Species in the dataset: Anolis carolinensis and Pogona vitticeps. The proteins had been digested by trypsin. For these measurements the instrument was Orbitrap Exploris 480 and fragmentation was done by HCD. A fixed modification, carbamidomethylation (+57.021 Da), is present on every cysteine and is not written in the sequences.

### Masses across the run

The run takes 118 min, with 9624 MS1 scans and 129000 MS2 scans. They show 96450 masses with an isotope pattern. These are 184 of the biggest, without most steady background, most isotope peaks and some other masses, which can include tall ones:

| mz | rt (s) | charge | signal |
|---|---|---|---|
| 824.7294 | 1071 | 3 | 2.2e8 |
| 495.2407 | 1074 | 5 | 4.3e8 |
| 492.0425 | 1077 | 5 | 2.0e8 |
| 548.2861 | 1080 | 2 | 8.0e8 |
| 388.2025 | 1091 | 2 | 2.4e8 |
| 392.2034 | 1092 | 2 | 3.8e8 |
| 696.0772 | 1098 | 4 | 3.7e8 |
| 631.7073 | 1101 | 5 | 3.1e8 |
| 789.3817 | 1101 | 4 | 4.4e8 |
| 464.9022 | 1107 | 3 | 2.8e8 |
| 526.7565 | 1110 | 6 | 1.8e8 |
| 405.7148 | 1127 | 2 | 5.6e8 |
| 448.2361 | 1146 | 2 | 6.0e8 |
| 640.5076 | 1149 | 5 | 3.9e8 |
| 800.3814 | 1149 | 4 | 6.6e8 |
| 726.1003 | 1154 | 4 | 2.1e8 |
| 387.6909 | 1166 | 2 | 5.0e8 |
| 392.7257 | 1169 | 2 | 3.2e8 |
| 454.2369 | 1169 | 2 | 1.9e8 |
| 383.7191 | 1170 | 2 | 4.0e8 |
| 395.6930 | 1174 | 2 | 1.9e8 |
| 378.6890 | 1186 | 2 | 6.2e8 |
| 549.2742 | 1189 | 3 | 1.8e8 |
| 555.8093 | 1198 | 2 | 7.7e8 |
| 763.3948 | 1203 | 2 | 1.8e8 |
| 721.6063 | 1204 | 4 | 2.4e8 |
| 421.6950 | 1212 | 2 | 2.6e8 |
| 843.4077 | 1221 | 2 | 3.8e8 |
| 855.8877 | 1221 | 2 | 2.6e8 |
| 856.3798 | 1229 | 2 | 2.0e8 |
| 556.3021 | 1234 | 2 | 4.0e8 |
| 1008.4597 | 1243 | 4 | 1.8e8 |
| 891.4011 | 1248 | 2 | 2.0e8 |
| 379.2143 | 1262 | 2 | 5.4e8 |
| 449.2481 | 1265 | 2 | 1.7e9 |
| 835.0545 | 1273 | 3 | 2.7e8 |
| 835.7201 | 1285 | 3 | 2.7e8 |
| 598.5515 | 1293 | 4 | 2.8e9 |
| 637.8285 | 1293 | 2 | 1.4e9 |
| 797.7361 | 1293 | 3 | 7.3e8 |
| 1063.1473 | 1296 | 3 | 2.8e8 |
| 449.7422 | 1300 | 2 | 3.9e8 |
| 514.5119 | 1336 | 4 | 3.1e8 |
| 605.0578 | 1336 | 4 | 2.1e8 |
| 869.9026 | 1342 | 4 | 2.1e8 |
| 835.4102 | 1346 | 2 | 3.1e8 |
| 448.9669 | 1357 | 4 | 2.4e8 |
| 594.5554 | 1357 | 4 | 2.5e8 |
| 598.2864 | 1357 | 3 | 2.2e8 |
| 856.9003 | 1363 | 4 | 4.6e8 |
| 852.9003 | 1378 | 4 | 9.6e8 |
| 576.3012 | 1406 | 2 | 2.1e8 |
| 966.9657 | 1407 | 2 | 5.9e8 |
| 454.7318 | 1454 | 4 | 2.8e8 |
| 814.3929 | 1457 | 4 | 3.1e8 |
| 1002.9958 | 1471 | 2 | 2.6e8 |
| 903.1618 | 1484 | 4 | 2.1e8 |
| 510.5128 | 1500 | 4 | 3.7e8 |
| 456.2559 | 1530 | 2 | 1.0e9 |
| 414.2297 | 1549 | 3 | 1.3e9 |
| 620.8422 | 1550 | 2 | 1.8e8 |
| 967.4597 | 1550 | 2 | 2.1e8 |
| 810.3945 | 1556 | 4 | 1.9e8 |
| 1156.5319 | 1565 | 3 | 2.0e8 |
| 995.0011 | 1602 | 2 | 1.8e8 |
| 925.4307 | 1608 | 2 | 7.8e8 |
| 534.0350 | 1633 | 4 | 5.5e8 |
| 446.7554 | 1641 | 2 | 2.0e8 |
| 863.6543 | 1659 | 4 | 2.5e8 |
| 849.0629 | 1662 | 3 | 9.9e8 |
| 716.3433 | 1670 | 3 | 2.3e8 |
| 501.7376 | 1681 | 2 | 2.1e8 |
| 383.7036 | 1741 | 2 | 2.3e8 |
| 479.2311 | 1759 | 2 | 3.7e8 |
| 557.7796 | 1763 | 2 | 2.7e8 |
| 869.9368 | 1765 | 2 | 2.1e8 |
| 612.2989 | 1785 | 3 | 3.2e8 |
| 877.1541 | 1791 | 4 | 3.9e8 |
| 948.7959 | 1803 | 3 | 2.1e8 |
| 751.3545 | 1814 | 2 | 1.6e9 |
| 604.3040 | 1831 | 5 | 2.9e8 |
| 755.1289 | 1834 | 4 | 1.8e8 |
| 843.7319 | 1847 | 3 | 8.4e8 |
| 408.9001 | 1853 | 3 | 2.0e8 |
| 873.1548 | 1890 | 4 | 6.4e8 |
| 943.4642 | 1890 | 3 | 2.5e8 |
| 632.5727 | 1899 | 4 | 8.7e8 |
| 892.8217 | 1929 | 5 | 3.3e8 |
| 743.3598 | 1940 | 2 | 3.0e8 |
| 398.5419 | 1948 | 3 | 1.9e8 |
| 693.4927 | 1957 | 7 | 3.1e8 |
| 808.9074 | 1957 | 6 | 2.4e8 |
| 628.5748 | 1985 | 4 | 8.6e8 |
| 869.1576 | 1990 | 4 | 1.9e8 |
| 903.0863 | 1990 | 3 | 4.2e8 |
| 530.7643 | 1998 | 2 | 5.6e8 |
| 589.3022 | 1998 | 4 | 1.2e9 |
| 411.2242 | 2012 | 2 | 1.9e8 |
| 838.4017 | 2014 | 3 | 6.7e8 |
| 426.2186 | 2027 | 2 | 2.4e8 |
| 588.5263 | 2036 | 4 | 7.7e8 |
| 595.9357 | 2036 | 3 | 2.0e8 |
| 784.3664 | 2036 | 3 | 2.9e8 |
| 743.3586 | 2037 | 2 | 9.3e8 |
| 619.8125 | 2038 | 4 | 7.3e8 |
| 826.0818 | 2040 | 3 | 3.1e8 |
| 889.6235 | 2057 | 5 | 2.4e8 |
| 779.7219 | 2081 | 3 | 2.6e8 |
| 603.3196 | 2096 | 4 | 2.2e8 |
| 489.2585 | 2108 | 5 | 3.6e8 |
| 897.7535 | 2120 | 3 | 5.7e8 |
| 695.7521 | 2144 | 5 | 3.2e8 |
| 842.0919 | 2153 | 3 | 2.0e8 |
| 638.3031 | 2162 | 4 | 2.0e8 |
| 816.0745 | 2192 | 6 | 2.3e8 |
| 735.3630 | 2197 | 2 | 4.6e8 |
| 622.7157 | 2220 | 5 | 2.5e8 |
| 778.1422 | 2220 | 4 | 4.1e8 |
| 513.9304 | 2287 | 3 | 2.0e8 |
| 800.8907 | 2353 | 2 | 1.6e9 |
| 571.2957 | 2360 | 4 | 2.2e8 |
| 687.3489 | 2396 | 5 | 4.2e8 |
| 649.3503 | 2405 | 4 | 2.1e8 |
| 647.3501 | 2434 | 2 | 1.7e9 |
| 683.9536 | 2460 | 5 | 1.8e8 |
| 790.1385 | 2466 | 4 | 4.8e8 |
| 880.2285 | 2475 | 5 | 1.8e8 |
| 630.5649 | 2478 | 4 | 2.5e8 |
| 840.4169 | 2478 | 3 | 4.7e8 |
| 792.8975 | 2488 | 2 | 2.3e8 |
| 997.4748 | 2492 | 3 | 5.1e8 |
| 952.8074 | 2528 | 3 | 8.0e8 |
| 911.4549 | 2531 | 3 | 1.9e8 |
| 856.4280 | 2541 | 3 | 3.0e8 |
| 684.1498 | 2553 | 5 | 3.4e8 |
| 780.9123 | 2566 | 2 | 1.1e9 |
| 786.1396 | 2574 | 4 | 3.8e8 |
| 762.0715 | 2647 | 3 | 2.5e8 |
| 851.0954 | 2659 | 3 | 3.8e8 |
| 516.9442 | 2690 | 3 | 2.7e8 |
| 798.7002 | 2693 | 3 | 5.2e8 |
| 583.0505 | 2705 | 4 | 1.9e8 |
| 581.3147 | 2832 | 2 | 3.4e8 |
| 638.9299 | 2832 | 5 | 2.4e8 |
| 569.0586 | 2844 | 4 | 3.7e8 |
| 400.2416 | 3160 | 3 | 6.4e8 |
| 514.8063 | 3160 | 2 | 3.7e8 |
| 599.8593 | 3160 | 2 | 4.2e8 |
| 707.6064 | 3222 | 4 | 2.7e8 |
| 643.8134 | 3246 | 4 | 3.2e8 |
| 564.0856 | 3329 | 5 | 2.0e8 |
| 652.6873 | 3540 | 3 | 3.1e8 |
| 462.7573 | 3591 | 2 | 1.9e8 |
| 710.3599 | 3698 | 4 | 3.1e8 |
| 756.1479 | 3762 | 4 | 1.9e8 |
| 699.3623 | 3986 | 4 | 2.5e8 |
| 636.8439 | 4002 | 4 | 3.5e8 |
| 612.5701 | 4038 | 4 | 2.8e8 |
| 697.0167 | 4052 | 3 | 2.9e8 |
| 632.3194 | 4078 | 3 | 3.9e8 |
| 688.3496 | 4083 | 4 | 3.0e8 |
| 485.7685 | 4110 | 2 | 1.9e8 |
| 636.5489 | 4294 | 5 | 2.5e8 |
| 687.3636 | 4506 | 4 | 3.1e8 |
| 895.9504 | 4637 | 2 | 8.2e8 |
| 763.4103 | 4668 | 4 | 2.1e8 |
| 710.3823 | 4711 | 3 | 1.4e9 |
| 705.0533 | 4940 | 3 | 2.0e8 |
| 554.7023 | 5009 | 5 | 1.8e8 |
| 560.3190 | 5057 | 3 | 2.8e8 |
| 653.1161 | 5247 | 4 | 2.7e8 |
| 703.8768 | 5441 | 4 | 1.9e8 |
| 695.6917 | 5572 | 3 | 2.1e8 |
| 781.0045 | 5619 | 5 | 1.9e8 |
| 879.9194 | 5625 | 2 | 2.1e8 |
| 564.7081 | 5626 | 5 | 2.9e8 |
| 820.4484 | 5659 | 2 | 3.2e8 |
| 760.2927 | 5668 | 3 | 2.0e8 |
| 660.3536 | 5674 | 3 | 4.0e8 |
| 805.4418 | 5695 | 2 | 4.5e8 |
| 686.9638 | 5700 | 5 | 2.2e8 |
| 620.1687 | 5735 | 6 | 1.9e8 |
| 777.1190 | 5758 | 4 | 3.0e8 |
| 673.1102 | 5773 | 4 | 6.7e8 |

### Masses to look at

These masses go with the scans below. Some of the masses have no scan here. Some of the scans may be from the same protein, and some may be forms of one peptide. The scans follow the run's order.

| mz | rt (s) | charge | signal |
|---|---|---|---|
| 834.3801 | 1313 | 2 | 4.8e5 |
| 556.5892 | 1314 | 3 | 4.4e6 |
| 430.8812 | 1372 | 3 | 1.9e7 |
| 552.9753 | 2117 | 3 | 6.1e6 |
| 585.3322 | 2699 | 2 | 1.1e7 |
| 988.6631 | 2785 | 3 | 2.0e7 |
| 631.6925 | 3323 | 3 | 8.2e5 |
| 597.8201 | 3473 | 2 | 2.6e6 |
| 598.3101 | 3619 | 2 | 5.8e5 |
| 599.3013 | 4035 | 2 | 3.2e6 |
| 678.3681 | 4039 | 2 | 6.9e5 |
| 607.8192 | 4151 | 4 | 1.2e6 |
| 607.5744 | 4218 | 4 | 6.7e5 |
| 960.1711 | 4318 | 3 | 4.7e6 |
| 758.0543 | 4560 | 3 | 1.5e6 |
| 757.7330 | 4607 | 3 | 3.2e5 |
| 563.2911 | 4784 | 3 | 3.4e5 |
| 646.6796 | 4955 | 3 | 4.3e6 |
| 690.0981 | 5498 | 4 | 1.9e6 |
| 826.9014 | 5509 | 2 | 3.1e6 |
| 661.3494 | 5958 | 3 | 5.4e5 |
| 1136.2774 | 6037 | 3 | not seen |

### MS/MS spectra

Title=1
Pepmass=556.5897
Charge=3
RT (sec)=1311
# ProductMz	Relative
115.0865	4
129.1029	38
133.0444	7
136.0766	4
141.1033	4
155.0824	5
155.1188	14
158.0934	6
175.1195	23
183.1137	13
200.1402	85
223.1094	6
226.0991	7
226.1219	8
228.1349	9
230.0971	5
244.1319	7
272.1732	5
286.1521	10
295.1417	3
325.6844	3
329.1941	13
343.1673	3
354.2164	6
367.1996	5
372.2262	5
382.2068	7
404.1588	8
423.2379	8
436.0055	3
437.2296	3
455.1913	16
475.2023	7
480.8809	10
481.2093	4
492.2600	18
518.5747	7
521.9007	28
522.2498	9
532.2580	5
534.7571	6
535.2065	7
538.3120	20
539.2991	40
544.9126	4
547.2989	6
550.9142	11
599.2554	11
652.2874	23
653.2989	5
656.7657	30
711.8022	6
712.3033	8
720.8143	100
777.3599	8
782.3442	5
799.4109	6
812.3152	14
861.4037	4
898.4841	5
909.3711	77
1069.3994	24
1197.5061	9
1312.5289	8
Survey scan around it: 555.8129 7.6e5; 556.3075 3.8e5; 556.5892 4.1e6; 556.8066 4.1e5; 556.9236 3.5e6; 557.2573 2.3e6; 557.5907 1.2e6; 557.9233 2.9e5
Call: NIKDKCPCCYGPR (confidence 0.99)
Fragment matches: {"133.0444": "immonium C(cam)", "136.0766": "immonium Y", "155.0824": "internal GP", "158.0934": "y1-17", "175.1195": "y1", "200.1402": "a2", "228.1349": "b2", "244.1319": "internal KD", "272.1732": "y2", "329.1941": "y3", "372.2262": "internal KDK", "404.1588": "internal DKC", "455.1913": "y7(2+)", "480.8809": "y11(3+)", "492.2600": "y4", "518.5747": "y12(3+)", "532.2580": "internal KDKC", "535.2065": "y8(2+)", "550.9142": "p-17(3+)", "599.2554": "y9(2+)", "652.2874": "y5", "656.7657": "y10(2+)", "711.8022": "y11-18(2+)", "712.3033": "y11-17(2+)", "720.8143": "y11(2+)", "777.3599": "y12(2+)", "812.3152": "y6", "909.3711": "y7", "1069.3994": "y8", "1197.5061": "y9", "1312.5289": "y10"}

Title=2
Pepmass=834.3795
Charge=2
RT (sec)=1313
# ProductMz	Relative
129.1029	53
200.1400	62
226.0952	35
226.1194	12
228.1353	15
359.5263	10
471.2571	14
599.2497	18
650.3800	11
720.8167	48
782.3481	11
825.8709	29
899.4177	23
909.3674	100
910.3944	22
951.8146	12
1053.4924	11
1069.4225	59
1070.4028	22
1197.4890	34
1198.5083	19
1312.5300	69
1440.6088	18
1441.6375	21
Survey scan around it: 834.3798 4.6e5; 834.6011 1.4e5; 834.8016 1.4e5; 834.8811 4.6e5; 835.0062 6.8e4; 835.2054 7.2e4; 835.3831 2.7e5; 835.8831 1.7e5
The same neutral mass as scan 1, in a different charge state and at about the same time. Shared peaks include that scan's b2, y7, y8, y9, y9(2+), y10 and y11(2+).
Call: NIKDKCPCCYGPR (confidence 0.90)
Fragment matches: {"200.1400": "a2", "228.1353": "b2", "471.2571": "b4", "599.2497": "y9(2+)", "720.8167": "y11(2+)", "825.8709": "p-17(2+)", "909.3674": "y7", "1069.4225": "y8", "1197.4890": "y9", "1312.5300": "y10", "1440.6088": "y11"}

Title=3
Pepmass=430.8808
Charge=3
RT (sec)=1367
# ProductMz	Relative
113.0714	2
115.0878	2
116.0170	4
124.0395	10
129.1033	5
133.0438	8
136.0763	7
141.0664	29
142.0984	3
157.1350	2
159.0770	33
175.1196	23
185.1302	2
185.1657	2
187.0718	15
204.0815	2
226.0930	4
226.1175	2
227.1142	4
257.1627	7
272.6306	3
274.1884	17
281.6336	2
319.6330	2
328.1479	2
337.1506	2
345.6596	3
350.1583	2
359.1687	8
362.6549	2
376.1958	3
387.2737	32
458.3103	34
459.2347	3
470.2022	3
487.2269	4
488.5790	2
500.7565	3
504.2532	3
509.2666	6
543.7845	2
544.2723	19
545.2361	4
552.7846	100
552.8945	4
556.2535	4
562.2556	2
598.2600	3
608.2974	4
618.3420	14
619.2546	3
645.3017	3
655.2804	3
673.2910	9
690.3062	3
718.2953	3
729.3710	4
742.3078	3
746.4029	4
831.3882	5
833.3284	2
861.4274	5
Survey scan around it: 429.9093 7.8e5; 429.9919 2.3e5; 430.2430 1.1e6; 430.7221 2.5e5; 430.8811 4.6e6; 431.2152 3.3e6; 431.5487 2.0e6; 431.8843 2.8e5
Call: GESRDQCALVR (confidence 0.99)
Fragment matches: {"133.0438": "immonium C(cam)", "157.1350": "internal AL-28", "159.0770": "a2", "175.1196": "y1", "185.1302": "internal AL", "187.0718": "b2", "257.1627": "y2-17", "274.1884": "y2", "328.1479": "b6-18(2+)", "337.1506": "b6(2+)", "359.1687": "internal SRD", "387.2737": "y3", "458.3103": "y4", "487.2269": "internal SRDQ", "500.7565": "y8-17(2+)", "509.2666": "y8(2+)", "543.7845": "y9-18(2+)", "544.2723": "y9-17(2+)", "545.2361": "b5", "552.7846": "y9(2+)", "608.2974": "y10-18(2+)", "618.3420": "y5", "645.3017": "a6", "655.2804": "b6-18", "673.2910": "b6", "729.3710": "y6-17", "746.4029": "y6", "833.3284": "b7", "861.4274": "y7"}

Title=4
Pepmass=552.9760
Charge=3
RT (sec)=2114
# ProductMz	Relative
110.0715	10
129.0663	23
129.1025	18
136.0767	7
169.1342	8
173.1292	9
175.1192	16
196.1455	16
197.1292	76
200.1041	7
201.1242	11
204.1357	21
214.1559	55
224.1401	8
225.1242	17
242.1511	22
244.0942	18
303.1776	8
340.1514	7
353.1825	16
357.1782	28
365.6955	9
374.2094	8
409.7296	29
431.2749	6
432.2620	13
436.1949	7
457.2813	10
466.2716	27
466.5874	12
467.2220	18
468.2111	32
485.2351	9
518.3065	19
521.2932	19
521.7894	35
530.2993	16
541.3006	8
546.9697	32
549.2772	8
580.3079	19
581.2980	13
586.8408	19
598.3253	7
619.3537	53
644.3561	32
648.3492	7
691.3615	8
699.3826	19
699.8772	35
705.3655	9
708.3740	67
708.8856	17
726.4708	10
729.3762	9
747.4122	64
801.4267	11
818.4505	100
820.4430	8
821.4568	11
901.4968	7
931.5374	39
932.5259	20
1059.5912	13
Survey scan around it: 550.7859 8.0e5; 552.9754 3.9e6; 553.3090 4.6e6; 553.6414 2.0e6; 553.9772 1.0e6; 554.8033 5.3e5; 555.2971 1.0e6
Call: QIQDLQIAQTSKQR (confidence 0.99)
Fragment matches: {"175.1192": "y1", "200.1041": "internal AQ", "214.1559": "a2", "224.1401": "b2-18", "225.1242": "b2-17", "242.1511": "b2", "244.0942": "internal QD", "303.1776": "y2", "353.1825": "b3-17", "357.1782": "internal IQD", "365.6955": "y6-17(2+)", "374.2094": "y6(2+)", "409.7296": "y7(2+)", "431.2749": "y3", "466.2716": "y8(2+)", "467.2220": "b4-18", "468.2111": "b4-17", "485.2351": "b4", "518.3065": "y4", "521.2932": "y9-18(2+)", "521.7894": "y9-17(2+)", "530.2993": "y9(2+)", "546.9697": "p-18(3+)", "580.3079": "b5-18", "581.2980": "b5-17", "586.8408": "y10(2+)", "598.3253": "b5", "619.3537": "y5", "644.3561": "y11(2+)", "699.3826": "y12-18(2+)", "699.8772": "y12-17(2+)", "747.4122": "y6", "801.4267": "y7-17", "818.4505": "y7", "821.4568": "b7-18", "931.5374": "y8", "1059.5912": "y9"}

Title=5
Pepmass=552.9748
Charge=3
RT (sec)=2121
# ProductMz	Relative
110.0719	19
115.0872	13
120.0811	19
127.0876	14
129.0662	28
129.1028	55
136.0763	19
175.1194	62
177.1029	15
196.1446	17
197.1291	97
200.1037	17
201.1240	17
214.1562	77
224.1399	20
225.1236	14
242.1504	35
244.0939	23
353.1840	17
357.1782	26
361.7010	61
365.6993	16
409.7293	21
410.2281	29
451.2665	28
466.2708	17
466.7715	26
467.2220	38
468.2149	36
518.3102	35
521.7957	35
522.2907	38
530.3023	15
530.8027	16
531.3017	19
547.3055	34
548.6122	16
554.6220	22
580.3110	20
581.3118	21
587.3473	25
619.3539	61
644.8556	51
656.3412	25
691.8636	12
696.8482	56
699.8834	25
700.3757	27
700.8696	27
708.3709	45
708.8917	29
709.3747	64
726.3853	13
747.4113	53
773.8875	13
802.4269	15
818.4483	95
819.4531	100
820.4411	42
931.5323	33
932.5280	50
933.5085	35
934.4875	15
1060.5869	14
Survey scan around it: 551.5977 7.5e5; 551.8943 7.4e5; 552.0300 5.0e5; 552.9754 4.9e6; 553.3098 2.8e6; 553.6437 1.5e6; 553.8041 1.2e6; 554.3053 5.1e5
Same precursor as scan 4 and at about the same time. The peaks in common include that scan's y4, y5, y6, y7, y7(2+), y8, y8(2+) and y9(2+).
Call: QIQDLQIAQTSKQR (confidence 0.99)
Fragment matches: {"175.1194": "y1", "214.1562": "a2", "224.1399": "b2-18", "225.1236": "b2-17", "242.1504": "b2", "353.1840": "b3-17", "357.1782": "internal IQD", "365.6993": "y6-17(2+)", "409.7293": "y7(2+)", "466.2708": "y8(2+)", "467.2220": "b4-18", "468.2149": "b4-17", "518.3102": "y4", "530.3023": "y9(2+)", "530.8027": "y9(2+) 13C", "531.3017": "y9(2+) 13C2", "547.3055": "p-17(3+)", "580.3110": "b5-18", "619.3539": "y5", "726.3853": "b6", "747.4113": "y6", "818.4483": "y7", "819.4531": "y7 13C", "931.5323": "y8"}

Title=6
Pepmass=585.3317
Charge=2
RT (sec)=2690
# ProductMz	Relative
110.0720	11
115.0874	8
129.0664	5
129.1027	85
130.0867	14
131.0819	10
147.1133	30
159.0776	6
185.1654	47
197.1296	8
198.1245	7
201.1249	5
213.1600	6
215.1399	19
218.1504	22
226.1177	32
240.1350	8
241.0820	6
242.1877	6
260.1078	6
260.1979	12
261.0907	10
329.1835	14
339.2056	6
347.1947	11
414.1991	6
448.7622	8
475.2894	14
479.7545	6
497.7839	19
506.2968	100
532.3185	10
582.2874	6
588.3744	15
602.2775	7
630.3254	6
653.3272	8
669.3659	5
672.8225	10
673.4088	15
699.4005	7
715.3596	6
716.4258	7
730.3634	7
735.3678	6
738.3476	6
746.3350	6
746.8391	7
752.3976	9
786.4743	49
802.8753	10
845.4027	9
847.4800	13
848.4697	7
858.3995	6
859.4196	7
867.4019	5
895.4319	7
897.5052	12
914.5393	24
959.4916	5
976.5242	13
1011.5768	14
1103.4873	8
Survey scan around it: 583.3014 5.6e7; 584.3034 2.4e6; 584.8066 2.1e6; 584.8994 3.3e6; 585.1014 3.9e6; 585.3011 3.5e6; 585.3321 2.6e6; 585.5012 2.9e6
Call: ASPQLNEAVLK (confidence 0.99)
Fragment matches: {"129.1027": "y1-18", "130.0867": "y1-17", "131.0819": "a2", "147.1133": "y1", "159.0776": "b2", "242.1877": "y2-18", "260.1979": "y2", "339.2056": "internal PQL", "414.1991": "internal NEAV", "448.7622": "y8-18(2+)", "497.7839": "y9-17(2+)", "506.2968": "y9(2+)", "582.2874": "internal PQLNE", "653.3272": "internal PQLNEA", "786.4743": "y7", "897.5052": "y8-17", "914.5393": "y8"}

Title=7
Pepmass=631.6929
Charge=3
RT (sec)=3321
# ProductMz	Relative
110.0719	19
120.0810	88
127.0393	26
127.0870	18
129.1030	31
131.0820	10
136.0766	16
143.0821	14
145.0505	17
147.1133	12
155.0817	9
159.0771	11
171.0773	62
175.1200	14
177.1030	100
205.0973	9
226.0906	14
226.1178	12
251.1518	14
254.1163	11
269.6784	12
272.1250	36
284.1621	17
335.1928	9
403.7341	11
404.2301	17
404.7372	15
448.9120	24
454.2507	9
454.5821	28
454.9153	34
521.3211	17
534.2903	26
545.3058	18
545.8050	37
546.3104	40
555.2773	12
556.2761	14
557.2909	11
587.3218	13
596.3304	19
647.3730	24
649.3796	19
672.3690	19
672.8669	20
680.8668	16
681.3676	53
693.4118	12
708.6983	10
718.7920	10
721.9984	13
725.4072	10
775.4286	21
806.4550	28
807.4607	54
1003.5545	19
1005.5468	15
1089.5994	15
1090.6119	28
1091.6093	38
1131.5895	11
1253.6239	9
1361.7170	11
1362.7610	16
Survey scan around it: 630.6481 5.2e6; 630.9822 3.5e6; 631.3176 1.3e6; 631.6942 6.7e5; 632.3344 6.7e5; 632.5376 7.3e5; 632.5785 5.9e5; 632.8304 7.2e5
Call: HLVK(+43.01)QIQDLQIAQTSK (confidence 0.85)
Fragment matches: {"110.0719": "immonium H", "129.1030": "y1-18", "147.1133": "y1", "251.1518": "b2", "335.1928": "y3", "521.3211": "b4", "534.2903": "y5", "647.3730": "y6", "649.3796": "b5", "775.4286": "y7", "1003.5545": "y9", "1005.5468": "b8"}

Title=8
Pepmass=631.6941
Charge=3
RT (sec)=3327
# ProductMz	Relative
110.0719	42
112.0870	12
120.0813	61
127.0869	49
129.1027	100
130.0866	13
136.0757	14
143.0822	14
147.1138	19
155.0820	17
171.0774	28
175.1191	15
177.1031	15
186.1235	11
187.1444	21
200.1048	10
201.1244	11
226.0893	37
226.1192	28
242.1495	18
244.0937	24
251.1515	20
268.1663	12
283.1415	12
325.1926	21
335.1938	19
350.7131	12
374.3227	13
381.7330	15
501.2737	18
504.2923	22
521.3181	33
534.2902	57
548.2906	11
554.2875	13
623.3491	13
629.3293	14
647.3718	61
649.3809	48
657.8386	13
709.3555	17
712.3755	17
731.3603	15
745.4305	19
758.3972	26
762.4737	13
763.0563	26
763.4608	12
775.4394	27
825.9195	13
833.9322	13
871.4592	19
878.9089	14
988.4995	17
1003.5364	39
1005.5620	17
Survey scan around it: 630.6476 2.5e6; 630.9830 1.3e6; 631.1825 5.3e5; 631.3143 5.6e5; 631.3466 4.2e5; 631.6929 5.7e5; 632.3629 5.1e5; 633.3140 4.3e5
Same precursor as scan 7 and at about the same time. The peaks in common include that scan's b5, b8, y1, y3, y5, y6, y7 and y9.
Call: HLVK(+43.01)QIQDLQIAQTSK (confidence 0.90)
Fragment matches: {"110.0719": "immonium H", "129.1027": "y1-18", "130.0866": "y1-17", "147.1138": "y1", "251.1515": "b2", "325.1926": "b5(2+)", "335.1938": "y3", "381.7330": "b6(2+)", "504.2923": "b4-17", "521.3181": "b4", "534.2902": "y5", "647.3718": "y6", "649.3809": "b5", "745.4305": "b6-17", "758.3972": "y7-17", "762.4737": "b6", "775.4394": "y7", "1003.5364": "y9", "1005.5620": "b8"}

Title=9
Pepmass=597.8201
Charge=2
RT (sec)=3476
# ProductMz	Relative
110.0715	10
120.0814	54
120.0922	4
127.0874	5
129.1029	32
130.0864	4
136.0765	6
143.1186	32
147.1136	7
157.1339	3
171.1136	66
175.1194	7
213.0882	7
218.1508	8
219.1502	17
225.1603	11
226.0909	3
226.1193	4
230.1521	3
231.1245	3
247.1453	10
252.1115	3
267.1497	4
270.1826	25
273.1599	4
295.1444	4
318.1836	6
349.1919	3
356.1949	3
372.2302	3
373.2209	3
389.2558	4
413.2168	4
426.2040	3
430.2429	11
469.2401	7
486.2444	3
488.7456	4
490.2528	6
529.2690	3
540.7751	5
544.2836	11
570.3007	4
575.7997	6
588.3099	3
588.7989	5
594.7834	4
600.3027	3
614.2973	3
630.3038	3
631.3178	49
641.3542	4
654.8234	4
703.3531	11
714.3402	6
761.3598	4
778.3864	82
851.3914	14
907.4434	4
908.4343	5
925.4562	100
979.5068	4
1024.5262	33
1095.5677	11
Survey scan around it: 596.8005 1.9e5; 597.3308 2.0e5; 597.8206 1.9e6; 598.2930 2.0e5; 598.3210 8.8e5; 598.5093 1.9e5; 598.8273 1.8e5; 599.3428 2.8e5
Call: VAVFFSNGPTR (confidence 0.99)
Fragment matches: {"120.0814": "immonium F", "143.1186": "a2", "171.1136": "b2", "175.1194": "y1", "219.1502": "internal VF-28", "247.1453": "internal VF", "267.1497": "internal FF-28", "270.1826": "b3", "295.1444": "internal FF", "318.1836": "internal AVF", "356.1949": "y3-17", "373.2209": "y3", "413.2168": "y4-17", "430.2429": "y4", "544.2836": "y5", "614.2973": "y6-17", "631.3178": "y6", "761.3598": "y7-17", "778.3864": "y7", "907.4434": "y8-18", "908.4343": "y8-17", "925.4562": "y8", "1024.5262": "y9", "1095.5677": "y10"}

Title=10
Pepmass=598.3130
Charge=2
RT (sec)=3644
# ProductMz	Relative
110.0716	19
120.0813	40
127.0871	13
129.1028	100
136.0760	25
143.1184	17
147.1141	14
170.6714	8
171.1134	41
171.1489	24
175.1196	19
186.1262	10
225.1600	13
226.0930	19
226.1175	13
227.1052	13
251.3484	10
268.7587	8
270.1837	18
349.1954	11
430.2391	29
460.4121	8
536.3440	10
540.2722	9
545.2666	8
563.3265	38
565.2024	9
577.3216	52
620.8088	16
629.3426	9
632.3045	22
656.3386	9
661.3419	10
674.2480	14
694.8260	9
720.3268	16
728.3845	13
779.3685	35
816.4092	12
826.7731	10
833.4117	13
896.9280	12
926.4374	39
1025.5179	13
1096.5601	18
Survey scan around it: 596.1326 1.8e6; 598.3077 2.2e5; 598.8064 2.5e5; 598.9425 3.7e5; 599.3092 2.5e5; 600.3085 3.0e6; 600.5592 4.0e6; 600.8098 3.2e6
Against scan 9, this peptide measures about 0.99 Da heavier. Recurring here: scan 9's b2, b3, y1 and y4. Moved by the same mass: that scan's y5 to 545.2666, y6 to 632.3045, y7 to 779.3685, y8 to 926.4374, y9 to 1025.5179.
Call: VAVFFSN(+0.98)GPTR (confidence 0.99)
Fragment matches: {"120.0813": "immonium F", "143.1184": "a2", "171.1134": "b2", "175.1196": "y1", "270.1837": "b3", "430.2391": "y4", "540.2722": "y10-17(2+)", "545.2666": "y5", "632.3045": "y6", "779.3685": "y7", "926.4374": "y8", "1025.5179": "y9", "1096.5601": "y10"}

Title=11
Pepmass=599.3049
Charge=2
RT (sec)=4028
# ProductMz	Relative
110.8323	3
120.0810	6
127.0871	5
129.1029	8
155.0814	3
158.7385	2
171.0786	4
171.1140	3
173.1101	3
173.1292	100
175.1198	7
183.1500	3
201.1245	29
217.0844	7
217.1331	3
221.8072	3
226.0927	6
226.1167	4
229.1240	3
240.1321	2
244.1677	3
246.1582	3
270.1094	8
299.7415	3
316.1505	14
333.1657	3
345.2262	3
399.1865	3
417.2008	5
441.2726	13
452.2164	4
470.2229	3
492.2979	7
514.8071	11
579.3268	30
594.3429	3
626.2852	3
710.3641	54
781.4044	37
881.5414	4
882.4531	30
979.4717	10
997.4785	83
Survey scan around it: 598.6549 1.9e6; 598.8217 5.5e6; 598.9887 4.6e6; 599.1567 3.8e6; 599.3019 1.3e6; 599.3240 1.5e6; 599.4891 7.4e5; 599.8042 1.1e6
Call: SLDTAMSFVAR (confidence 0.99)
Fragment matches: {"120.0810": "immonium F", "171.1140": "internal VA", "173.1292": "a2", "175.1198": "y1", "201.1245": "b2", "217.0844": "internal DT", "246.1582": "y2", "316.1505": "b3", "345.2262": "y3", "399.1865": "b4-18", "417.2008": "b4", "470.2229": "b5-18", "492.2979": "y4", "579.3268": "y5", "710.3641": "y6", "781.4044": "y7", "882.4531": "y8", "979.4717": "y9-18", "997.4785": "y9"}

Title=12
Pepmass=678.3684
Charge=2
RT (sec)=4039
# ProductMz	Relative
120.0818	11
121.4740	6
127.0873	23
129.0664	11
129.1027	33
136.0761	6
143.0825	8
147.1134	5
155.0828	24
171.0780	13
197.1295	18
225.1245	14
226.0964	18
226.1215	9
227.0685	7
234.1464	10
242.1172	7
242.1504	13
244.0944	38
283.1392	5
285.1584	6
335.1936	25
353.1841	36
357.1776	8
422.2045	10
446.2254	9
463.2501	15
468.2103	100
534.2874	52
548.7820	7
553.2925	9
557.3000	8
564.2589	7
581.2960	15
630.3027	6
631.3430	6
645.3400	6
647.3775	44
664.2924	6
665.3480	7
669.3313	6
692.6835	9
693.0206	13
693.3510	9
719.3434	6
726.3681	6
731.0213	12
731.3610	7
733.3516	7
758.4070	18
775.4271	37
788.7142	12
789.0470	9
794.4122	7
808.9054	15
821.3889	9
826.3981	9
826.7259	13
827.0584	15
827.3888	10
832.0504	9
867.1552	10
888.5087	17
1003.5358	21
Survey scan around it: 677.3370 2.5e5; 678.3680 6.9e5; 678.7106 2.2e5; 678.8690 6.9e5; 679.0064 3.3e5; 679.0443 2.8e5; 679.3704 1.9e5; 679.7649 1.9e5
Compared with scan 7, the neutral mass is about 537.33 Da lighter. Recurring here: that scan's y1, y3, y5, y6, y7 and y9. Moved by the same mass: that scan's b8 to 468.2103 (b4 here).
Call: (-17.03)-QIQDLQIAQTSK (confidence 0.99)
Fragment matches: {"129.1027": "y1-18", "147.1134": "y1", "197.1295": "a2", "225.1245": "b2", "234.1464": "y2", "242.1504": "internal IQ", "244.0944": "internal QD", "335.1936": "y3", "353.1841": "b3", "357.1776": "internal IQD", "446.2254": "y4-17", "463.2501": "y4", "468.2103": "b4", "534.2874": "y5", "557.3000": "y10-18(2+)", "564.2589": "b5-17", "581.2960": "b5", "647.3775": "y6", "758.4070": "y7-17", "775.4271": "y7", "888.5087": "y8", "1003.5358": "y9"}

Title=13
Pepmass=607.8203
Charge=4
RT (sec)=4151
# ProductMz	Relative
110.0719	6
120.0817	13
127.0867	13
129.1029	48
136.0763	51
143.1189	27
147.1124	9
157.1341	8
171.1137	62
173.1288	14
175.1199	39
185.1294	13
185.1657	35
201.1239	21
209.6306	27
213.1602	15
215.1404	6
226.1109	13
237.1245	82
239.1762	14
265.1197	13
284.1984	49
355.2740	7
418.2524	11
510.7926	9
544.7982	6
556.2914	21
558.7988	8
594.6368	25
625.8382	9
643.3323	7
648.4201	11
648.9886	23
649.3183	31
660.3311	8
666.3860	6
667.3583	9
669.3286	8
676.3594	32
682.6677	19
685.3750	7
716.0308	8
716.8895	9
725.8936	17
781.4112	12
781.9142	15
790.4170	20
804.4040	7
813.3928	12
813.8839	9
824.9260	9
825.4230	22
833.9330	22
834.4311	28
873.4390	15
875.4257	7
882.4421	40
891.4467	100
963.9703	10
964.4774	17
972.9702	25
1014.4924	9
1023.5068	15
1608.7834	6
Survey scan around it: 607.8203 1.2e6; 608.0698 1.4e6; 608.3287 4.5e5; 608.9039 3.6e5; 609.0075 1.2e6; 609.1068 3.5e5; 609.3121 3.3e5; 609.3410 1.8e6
Call: VALVTYN(+0.98)SEVTTEIRFADSRR (confidence 0.98)
Fragment matches: {"120.0817": "immonium F", "136.0763": "immonium Y", "143.1189": "a2", "157.1341": "internal AL-28", "171.1137": "b2", "173.1288": "internal VT-28", "175.1199": "y1", "185.1294": "internal AL", "185.1657": "internal LV-28", "201.1239": "internal VT", "209.6306": "y3(2+)", "213.1602": "internal LV", "237.1245": "internal TY-28", "265.1197": "internal TY", "284.1984": "b3", "418.2524": "y3", "510.7926": "y8(2+)", "556.2914": "y14(3+)", "594.6368": "y15(3+)", "625.8382": "y10(2+)", "648.9886": "y16(3+)", "649.3183": "y16(3+) 13C", "667.3583": "y11-18(2+)", "676.3594": "y11(2+)", "682.6677": "y17(3+)", "716.8895": "y12-18(2+)", "725.8936": "y12(2+)", "781.4112": "y13-18(2+)", "781.9142": "y13-18(2+) 13C", "790.4170": "y13(2+)", "824.9260": "y14-18(2+)", "825.4230": "y14-17(2+)", "833.9330": "y14(2+)", "834.4311": "y14(2+) 13C", "882.4421": "y15-18(2+)", "891.4467": "y15(2+)", "963.9703": "y16-18(2+)", "964.4774": "y16-18(2+) 13C", "972.9702": "y16(2+)", "1014.4924": "y17-18(2+)", "1023.5068": "y17(2+)"}

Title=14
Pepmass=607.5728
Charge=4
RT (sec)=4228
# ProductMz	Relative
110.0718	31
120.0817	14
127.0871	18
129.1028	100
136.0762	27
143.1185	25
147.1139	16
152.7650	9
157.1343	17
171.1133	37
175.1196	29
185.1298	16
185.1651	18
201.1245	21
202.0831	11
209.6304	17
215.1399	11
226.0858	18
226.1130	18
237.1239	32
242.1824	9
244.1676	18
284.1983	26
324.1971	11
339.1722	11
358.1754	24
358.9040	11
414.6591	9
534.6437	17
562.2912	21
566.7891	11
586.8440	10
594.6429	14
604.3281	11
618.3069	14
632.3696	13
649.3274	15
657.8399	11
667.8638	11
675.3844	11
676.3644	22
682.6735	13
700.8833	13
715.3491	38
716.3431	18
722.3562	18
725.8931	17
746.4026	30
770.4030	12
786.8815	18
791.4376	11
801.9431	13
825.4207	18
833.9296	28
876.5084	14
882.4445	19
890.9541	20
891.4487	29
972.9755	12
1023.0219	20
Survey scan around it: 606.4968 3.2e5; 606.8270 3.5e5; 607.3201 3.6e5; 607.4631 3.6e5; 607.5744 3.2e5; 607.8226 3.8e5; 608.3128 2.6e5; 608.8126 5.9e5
Relative to scan 13, this peptide measures about 0.99 Da lighter. The peaks in common include that scan's b2, b3, y1, y3(2+), y11(2+), y12(2+) and y14(2+). Shifted by that mass, divided by the ion's charge: scan 13's y15(2+) to 890.9541.
Call: VALVTYNSEVTTEIRFADSRR (confidence 0.99)
Fragment matches: {"120.0817": "immonium F", "136.0762": "immonium Y", "143.1185": "a2", "171.1133": "b2", "175.1196": "y1", "209.6304": "y3(2+)", "284.1983": "b3", "676.3644": "y11(2+)", "725.8931": "y12(2+)", "825.4207": "y14-17(2+)", "833.9296": "y14(2+)", "882.4445": "y15-17(2+)", "890.9541": "y15(2+)", "891.4487": "y15(2+) 13C"}

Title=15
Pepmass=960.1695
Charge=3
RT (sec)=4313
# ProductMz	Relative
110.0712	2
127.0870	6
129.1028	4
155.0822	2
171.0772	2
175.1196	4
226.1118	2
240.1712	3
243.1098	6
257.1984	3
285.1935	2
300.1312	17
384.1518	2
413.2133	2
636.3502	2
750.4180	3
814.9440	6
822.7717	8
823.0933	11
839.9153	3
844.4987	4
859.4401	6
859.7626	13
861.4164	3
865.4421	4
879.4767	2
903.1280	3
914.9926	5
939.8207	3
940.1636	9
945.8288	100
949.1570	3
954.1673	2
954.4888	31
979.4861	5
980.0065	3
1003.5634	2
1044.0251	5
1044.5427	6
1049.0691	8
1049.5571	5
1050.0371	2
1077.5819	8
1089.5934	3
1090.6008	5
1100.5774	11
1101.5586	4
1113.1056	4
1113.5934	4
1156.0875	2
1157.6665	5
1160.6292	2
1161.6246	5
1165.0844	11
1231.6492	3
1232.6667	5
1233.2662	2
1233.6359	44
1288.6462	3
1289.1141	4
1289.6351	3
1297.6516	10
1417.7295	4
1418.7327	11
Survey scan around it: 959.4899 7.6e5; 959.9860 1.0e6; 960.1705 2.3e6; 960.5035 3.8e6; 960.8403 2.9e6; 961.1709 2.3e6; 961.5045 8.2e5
Call: unassigned

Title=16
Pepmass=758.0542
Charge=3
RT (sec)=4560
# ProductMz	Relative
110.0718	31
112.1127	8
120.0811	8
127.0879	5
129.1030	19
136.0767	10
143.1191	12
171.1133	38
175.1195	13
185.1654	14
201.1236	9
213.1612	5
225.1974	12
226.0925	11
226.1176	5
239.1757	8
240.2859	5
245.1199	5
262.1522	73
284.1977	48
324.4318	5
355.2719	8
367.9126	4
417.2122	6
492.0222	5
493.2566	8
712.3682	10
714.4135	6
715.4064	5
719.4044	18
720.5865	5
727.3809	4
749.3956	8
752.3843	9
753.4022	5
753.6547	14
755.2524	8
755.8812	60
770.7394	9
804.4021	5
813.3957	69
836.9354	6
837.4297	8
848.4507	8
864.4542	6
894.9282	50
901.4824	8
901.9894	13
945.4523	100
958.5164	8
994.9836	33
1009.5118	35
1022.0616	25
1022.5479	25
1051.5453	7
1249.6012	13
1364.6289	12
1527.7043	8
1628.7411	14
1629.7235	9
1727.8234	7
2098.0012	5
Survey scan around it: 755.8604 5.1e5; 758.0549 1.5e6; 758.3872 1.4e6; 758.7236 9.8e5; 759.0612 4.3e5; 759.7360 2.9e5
Relative to scan 13, this peptide measures about 156.11 Da lighter. Shared peaks include scan 13's b2, b3 and y1. Shifted by that mass, divided by the ion's charge: scan 13's y13(2+) to 712.3682 (y12(2+) here), y14(2+) to 755.8812 (y13(2+) here), y15(2+) to 813.3957 (y14(2+) here), y16(2+) to 894.9282 (y15(2+) here), y17(2+) to 945.4523 (y16(2+) here).
Call: VALVTYN(+0.98)SEVTTEIRFADSR (confidence 0.99)
Fragment matches: {"120.0811": "immonium F", "136.0767": "immonium Y", "143.1191": "a2", "171.1133": "b2", "175.1195": "y1", "185.1654": "internal LV-28", "201.1236": "internal VT", "213.1612": "internal LV", "262.1522": "y2", "284.1977": "b3", "712.3682": "y12(2+)", "752.3843": "p-17(3+)", "755.8812": "y13(2+)", "813.3957": "y14(2+)", "894.9282": "y15(2+)", "945.4523": "y16(2+)", "994.9836": "y17(2+)"}

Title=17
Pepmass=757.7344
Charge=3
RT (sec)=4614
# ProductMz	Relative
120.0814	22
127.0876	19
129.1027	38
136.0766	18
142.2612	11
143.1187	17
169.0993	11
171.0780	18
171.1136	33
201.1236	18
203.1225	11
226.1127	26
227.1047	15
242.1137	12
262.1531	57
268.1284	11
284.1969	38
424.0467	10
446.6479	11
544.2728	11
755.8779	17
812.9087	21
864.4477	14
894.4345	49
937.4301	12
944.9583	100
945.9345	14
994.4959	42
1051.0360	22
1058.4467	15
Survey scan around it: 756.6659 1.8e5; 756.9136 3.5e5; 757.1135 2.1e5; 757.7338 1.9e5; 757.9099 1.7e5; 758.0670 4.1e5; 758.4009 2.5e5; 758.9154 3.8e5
Compared with scan 16, this peptide measures about 0.96 Da lighter. The peaks in common include scan 16's b2, b3, y2 and y13(2+). Moved by the same mass, divided by the ion's charge: that scan's y14(2+) to 812.9087, y15(2+) to 894.4345, y16(2+) to 944.9583, y17(2+) to 994.4959.
Call: VALVTYNSEVTTEIRFADSR (confidence 0.90)
Fragment matches: {"120.0814": "immonium F", "136.0766": "immonium Y", "143.1187": "a2", "171.1136": "b2", "201.1236": "internal VT", "262.1531": "y2", "284.1969": "b3", "755.8779": "y13(2+)", "812.9087": "y14(2+)", "894.4345": "y15(2+)", "944.9583": "y16(2+)", "994.4959": "y17(2+)", "1051.0360": "y18(2+)"}

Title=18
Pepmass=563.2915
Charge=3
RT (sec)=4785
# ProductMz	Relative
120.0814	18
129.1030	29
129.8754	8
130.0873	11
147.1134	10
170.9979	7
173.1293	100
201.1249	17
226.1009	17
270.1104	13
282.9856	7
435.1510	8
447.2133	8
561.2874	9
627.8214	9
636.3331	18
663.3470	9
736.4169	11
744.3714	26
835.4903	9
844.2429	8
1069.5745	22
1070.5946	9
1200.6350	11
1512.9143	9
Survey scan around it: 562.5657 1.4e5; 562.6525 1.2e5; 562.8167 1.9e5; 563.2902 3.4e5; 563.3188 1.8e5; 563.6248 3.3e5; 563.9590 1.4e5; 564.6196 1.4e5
Compared with scan 11, the neutral mass is about 490.26 Da heavier. The peaks in common include that scan's b2. Shifted by that mass: scan 11's y2 to 736.4169 (y6 here), y3 to 835.4903 (y7 here), y5 to 1069.5745 (y9 here), y6 to 1200.6350 (y10 here).
Call: SLDTAMSFVARNTFK (confidence 0.99)
Fragment matches: {"120.0814": "immonium F", "129.1030": "y1-18", "130.0873": "y1-17", "147.1134": "y1", "173.1293": "a2", "201.1249": "b2", "627.8214": "y11-17(2+)", "636.3331": "y11(2+)", "736.4169": "y6", "744.3714": "y13(2+)", "835.4903": "y7", "1069.5745": "y9", "1200.6350": "y10"}

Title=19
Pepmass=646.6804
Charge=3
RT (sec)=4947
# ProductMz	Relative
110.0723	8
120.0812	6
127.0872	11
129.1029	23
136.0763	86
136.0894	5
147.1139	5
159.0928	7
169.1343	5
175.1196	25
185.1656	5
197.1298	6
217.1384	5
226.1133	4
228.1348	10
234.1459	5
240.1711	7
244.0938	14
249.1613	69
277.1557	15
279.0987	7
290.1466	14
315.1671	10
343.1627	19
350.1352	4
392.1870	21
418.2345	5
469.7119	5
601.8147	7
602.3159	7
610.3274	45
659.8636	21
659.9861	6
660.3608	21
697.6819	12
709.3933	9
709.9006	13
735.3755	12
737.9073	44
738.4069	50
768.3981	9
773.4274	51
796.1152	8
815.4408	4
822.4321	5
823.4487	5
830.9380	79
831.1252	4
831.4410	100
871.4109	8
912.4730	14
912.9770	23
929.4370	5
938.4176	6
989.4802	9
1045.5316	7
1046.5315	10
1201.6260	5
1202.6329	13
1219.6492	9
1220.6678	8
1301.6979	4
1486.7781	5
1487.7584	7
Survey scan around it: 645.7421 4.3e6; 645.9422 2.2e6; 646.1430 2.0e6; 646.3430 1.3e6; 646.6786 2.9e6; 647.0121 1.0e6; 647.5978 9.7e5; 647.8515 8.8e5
Call: LYDAGVVPVFLTSREDR at M+1 (confidence 0.99)
Fragment matches: {"120.0812": "immonium F", "136.0763": "immonium Y", "169.1343": "internal VP-28", "175.1196": "y1", "197.1298": "internal VP", "228.1348": "internal AGV", "244.0938": "internal DAG", "249.1613": "a2", "277.1557": "b2", "279.0987": "internal YD", "290.1466": "y2", "343.1627": "internal DAGV", "350.1352": "internal YDA", "392.1870": "b3", "601.8147": "y10-17(2+)", "602.3159": "y10-17(2+) 13C", "610.3274": "y10(2+)", "659.8636": "y11(2+)", "660.3608": "y11(2+) 13C", "709.3933": "y12(2+)", "709.9006": "y12(2+) 13C", "737.9073": "y13(2+)", "738.4069": "y13(2+) 13C", "773.4274": "y14(2+)", "815.4408": "b8", "822.4321": "y15-17(2+)", "830.9380": "y15(2+)", "831.4410": "y15(2+) 13C", "912.4730": "y16(2+)", "912.9770": "y16(2+) 13C", "1201.6260": "y10-18", "1202.6329": "y10-17", "1219.6492": "y10", "1301.6979": "y11-17"}

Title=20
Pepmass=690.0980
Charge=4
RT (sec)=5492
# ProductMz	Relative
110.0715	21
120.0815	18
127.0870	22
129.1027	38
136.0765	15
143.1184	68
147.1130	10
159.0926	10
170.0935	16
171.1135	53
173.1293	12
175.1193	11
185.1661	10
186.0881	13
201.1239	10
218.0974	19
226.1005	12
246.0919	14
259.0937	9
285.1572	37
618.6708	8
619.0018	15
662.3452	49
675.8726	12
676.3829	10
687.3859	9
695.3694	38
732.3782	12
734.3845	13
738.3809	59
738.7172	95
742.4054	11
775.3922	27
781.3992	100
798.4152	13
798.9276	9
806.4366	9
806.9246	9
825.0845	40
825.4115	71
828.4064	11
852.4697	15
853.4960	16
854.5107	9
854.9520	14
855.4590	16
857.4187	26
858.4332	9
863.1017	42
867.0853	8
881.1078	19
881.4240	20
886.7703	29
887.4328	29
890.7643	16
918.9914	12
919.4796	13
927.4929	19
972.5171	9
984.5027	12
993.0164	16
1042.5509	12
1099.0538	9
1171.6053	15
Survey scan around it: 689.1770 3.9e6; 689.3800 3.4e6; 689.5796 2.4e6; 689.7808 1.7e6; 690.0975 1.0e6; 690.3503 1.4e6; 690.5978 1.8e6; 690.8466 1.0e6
Call: VANMEEVMQLEFGRGFTYNRPLR (confidence 0.99)
Fragment matches: {"120.0815": "immonium F", "136.0765": "immonium Y", "143.1184": "a2", "171.1135": "b2", "175.1193": "y1", "186.0881": "internal AN", "218.0974": "internal NM-28", "246.0919": "internal NM", "259.0937": "internal EE", "285.1572": "b3", "618.6708": "y15(3+)", "619.0018": "y15(3+) 13C", "662.3452": "y16(3+)", "695.3694": "y17(3+)", "738.3809": "y18(3+)", "738.7172": "y18(3+) 13C", "742.4054": "y12(2+)", "781.3992": "y19(3+)", "798.4152": "y13-17(2+)", "806.9246": "y13(2+)", "825.0845": "y20(3+)", "825.4115": "y20(3+) 13C", "854.9520": "y14-17(2+)", "855.4590": "y14-17(2+) 13C", "863.1017": "y21(3+)", "886.7703": "y22(3+)", "918.9914": "y15-17(2+)", "927.4929": "y15(2+)", "984.5027": "y16-17(2+)", "993.0164": "y16(2+)", "1042.5509": "y17(2+)", "1171.6053": "y19(2+)"}

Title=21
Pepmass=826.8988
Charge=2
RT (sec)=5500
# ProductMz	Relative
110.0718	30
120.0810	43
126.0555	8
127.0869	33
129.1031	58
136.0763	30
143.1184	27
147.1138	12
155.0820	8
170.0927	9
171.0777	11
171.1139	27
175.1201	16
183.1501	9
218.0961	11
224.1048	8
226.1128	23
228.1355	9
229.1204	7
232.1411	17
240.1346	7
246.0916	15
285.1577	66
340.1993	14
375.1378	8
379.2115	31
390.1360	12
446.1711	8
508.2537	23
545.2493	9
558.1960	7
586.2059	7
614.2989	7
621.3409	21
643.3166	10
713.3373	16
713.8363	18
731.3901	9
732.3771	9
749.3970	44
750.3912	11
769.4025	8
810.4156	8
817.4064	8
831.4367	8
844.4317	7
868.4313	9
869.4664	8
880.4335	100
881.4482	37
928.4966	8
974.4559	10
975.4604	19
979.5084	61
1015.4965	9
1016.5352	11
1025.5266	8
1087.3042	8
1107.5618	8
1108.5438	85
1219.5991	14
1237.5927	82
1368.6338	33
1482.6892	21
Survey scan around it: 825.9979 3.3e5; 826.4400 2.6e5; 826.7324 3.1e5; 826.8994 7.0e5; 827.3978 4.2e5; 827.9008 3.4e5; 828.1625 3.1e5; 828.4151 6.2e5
Against scan 20, this peptide measures about 1104.58 Da lighter. Recurring here: that scan's b2, b3 and y1.
Call: VANMEEVMQLEFGR (confidence 0.99)
Fragment matches: {"120.0810": "immonium F", "143.1184": "a2", "171.1139": "b2", "175.1201": "y1", "218.0961": "internal NM-28", "229.1204": "internal EV", "232.1411": "y2", "246.0916": "internal NM", "285.1577": "b3", "375.1378": "internal NME", "379.2115": "y3", "390.1360": "internal MEE", "446.1711": "internal ANME", "508.2537": "y4", "621.3409": "y5", "731.3901": "y6-18", "732.3771": "y6-17", "749.3970": "y6", "880.4335": "y7", "979.5084": "y8", "1108.5438": "y9", "1237.5927": "y10", "1368.6338": "y11", "1482.6892": "y12"}

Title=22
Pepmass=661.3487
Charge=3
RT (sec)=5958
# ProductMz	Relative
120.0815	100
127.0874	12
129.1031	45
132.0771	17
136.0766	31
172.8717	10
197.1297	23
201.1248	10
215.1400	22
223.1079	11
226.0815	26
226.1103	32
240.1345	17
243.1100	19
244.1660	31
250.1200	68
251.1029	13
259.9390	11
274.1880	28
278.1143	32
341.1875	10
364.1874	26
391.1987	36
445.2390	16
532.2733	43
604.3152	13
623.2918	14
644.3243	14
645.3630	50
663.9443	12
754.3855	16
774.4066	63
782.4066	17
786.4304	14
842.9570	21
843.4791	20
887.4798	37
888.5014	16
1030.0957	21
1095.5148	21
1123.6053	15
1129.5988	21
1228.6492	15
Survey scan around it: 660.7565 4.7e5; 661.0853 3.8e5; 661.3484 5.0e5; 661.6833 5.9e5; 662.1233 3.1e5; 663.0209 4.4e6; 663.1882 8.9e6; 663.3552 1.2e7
Call: NYISYIVNQLEISSNPK (confidence 0.99)
Fragment matches: {"129.1031": "y1-18", "136.0766": "immonium Y", "201.1248": "internal IS", "223.1079": "internal SY-28", "243.1100": "internal NQ", "244.1660": "y2", "250.1200": "a2", "251.1029": "internal SY", "278.1143": "b2", "341.1875": "y3-17", "364.1874": "internal YIS", "391.1987": "b3", "445.2390": "y4", "532.2733": "y5", "623.2918": "b5-18", "645.3630": "y6", "754.3855": "b6", "774.4066": "y7", "887.4798": "y8", "1129.5988": "y10", "1228.6492": "y11"}

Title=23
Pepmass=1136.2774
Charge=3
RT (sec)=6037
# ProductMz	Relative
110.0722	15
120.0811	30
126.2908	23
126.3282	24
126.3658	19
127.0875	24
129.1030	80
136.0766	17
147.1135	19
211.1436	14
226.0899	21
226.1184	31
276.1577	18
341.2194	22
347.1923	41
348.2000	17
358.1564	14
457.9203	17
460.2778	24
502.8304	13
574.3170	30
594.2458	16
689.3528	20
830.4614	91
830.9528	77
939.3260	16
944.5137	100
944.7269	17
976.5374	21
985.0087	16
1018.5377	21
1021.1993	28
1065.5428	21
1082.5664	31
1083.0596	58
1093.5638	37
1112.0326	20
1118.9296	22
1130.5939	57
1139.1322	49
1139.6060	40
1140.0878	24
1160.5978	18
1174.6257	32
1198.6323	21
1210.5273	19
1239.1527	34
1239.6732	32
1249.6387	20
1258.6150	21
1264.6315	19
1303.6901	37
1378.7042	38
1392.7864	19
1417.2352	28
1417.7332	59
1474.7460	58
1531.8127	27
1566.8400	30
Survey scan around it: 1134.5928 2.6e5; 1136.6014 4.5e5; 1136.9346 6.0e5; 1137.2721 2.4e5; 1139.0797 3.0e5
Call: GFTYNRPLRVNLLDLDFELAEQLDNIAEK (confidence 0.90)
Fragment matches: {"120.0811": "immonium F", "129.1030": "y1-18", "136.0766": "immonium Y", "147.1135": "y1", "276.1577": "y2", "341.2194": "internal NLL", "347.1923": "y3", "460.2778": "y4", "574.3170": "y5", "689.3528": "y6", "830.4614": "b14(2+)", "944.5137": "b16(2+)", "1082.5664": "b18(2+)", "1083.0596": "b18(2+) 13C", "1093.5638": "y19-17(2+)", "1130.5939": "p-17(3+)", "1174.6257": "b20(2+)", "1239.1527": "b21(2+)", "1417.2352": "b24(2+)", "1417.7332": "b24(2+) 13C"}

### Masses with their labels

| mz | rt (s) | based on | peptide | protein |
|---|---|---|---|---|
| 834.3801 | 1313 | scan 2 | NIKDKCPCCYGPR | COL6A3 |
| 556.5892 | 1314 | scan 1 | NIKDKCPCCYGPR | COL6A3 |
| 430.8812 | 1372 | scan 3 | GESRDQCALVR | COL6A3 |
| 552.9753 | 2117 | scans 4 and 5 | QIQDLQIAQTSKQR | COL6A3 |
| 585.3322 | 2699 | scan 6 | ASPQLNEAVLK | COL6A3 |
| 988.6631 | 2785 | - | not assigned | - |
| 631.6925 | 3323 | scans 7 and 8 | HLVK(+43.01)QIQDLQIAQTSK | COL6A3 |
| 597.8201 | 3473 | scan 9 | VAVFFSNGPTR | COL6A3 |
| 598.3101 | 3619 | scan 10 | VAVFFSN(+0.98)GPTR | COL6A3 |
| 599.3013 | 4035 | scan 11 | SLDTAMSFVAR | COL6A3 |
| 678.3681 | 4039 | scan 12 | (-17.03)-QIQDLQIAQTSK | COL6A3 |
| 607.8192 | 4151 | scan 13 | VALVTYN(+0.98)SEVTTEIRFADSRR | COL6A3 |
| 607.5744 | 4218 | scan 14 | VALVTYNSEVTTEIRFADSRR | COL6A3 |
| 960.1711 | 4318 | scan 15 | not assigned | - |
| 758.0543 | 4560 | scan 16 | VALVTYN(+0.98)SEVTTEIRFADSR | COL6A3 |
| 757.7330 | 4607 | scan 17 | VALVTYNSEVTTEIRFADSR | COL6A3 |
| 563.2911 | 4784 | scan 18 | SLDTAMSFVARNTFK | COL6A3 |
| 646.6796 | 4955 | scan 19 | LYDAGVVPVFLTSREDR at M+1 | COL6A3 |
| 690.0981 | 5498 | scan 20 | VANMEEVMQLEFGRGFTYNRPLR | COL6A3 |
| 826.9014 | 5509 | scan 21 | VANMEEVMQLEFGR | COL6A3 |
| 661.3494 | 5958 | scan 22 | NYISYIVNQLEISSNPK | COL6A3 |
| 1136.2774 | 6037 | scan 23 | GFTYNRPLRVNLLDLDFELAEQLDNIAEK | COL6A3 |

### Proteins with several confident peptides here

- Scans 1, 2, 3, 4, 5, 6, 7, 8, 9, 10, 11, 12, 13, 14, 16, 17, 18, 19, 20, 21, 22 and 23: 16 peptides of Collagen alpha-3(VI) chain isoform X2 (COL6A3, A0A6J0UD58). These scans cover residues 1988-2030, 2374-2397, 2448-2468, 2471-2503, 2514-2552 and 2638-2654 of its 3058 residues.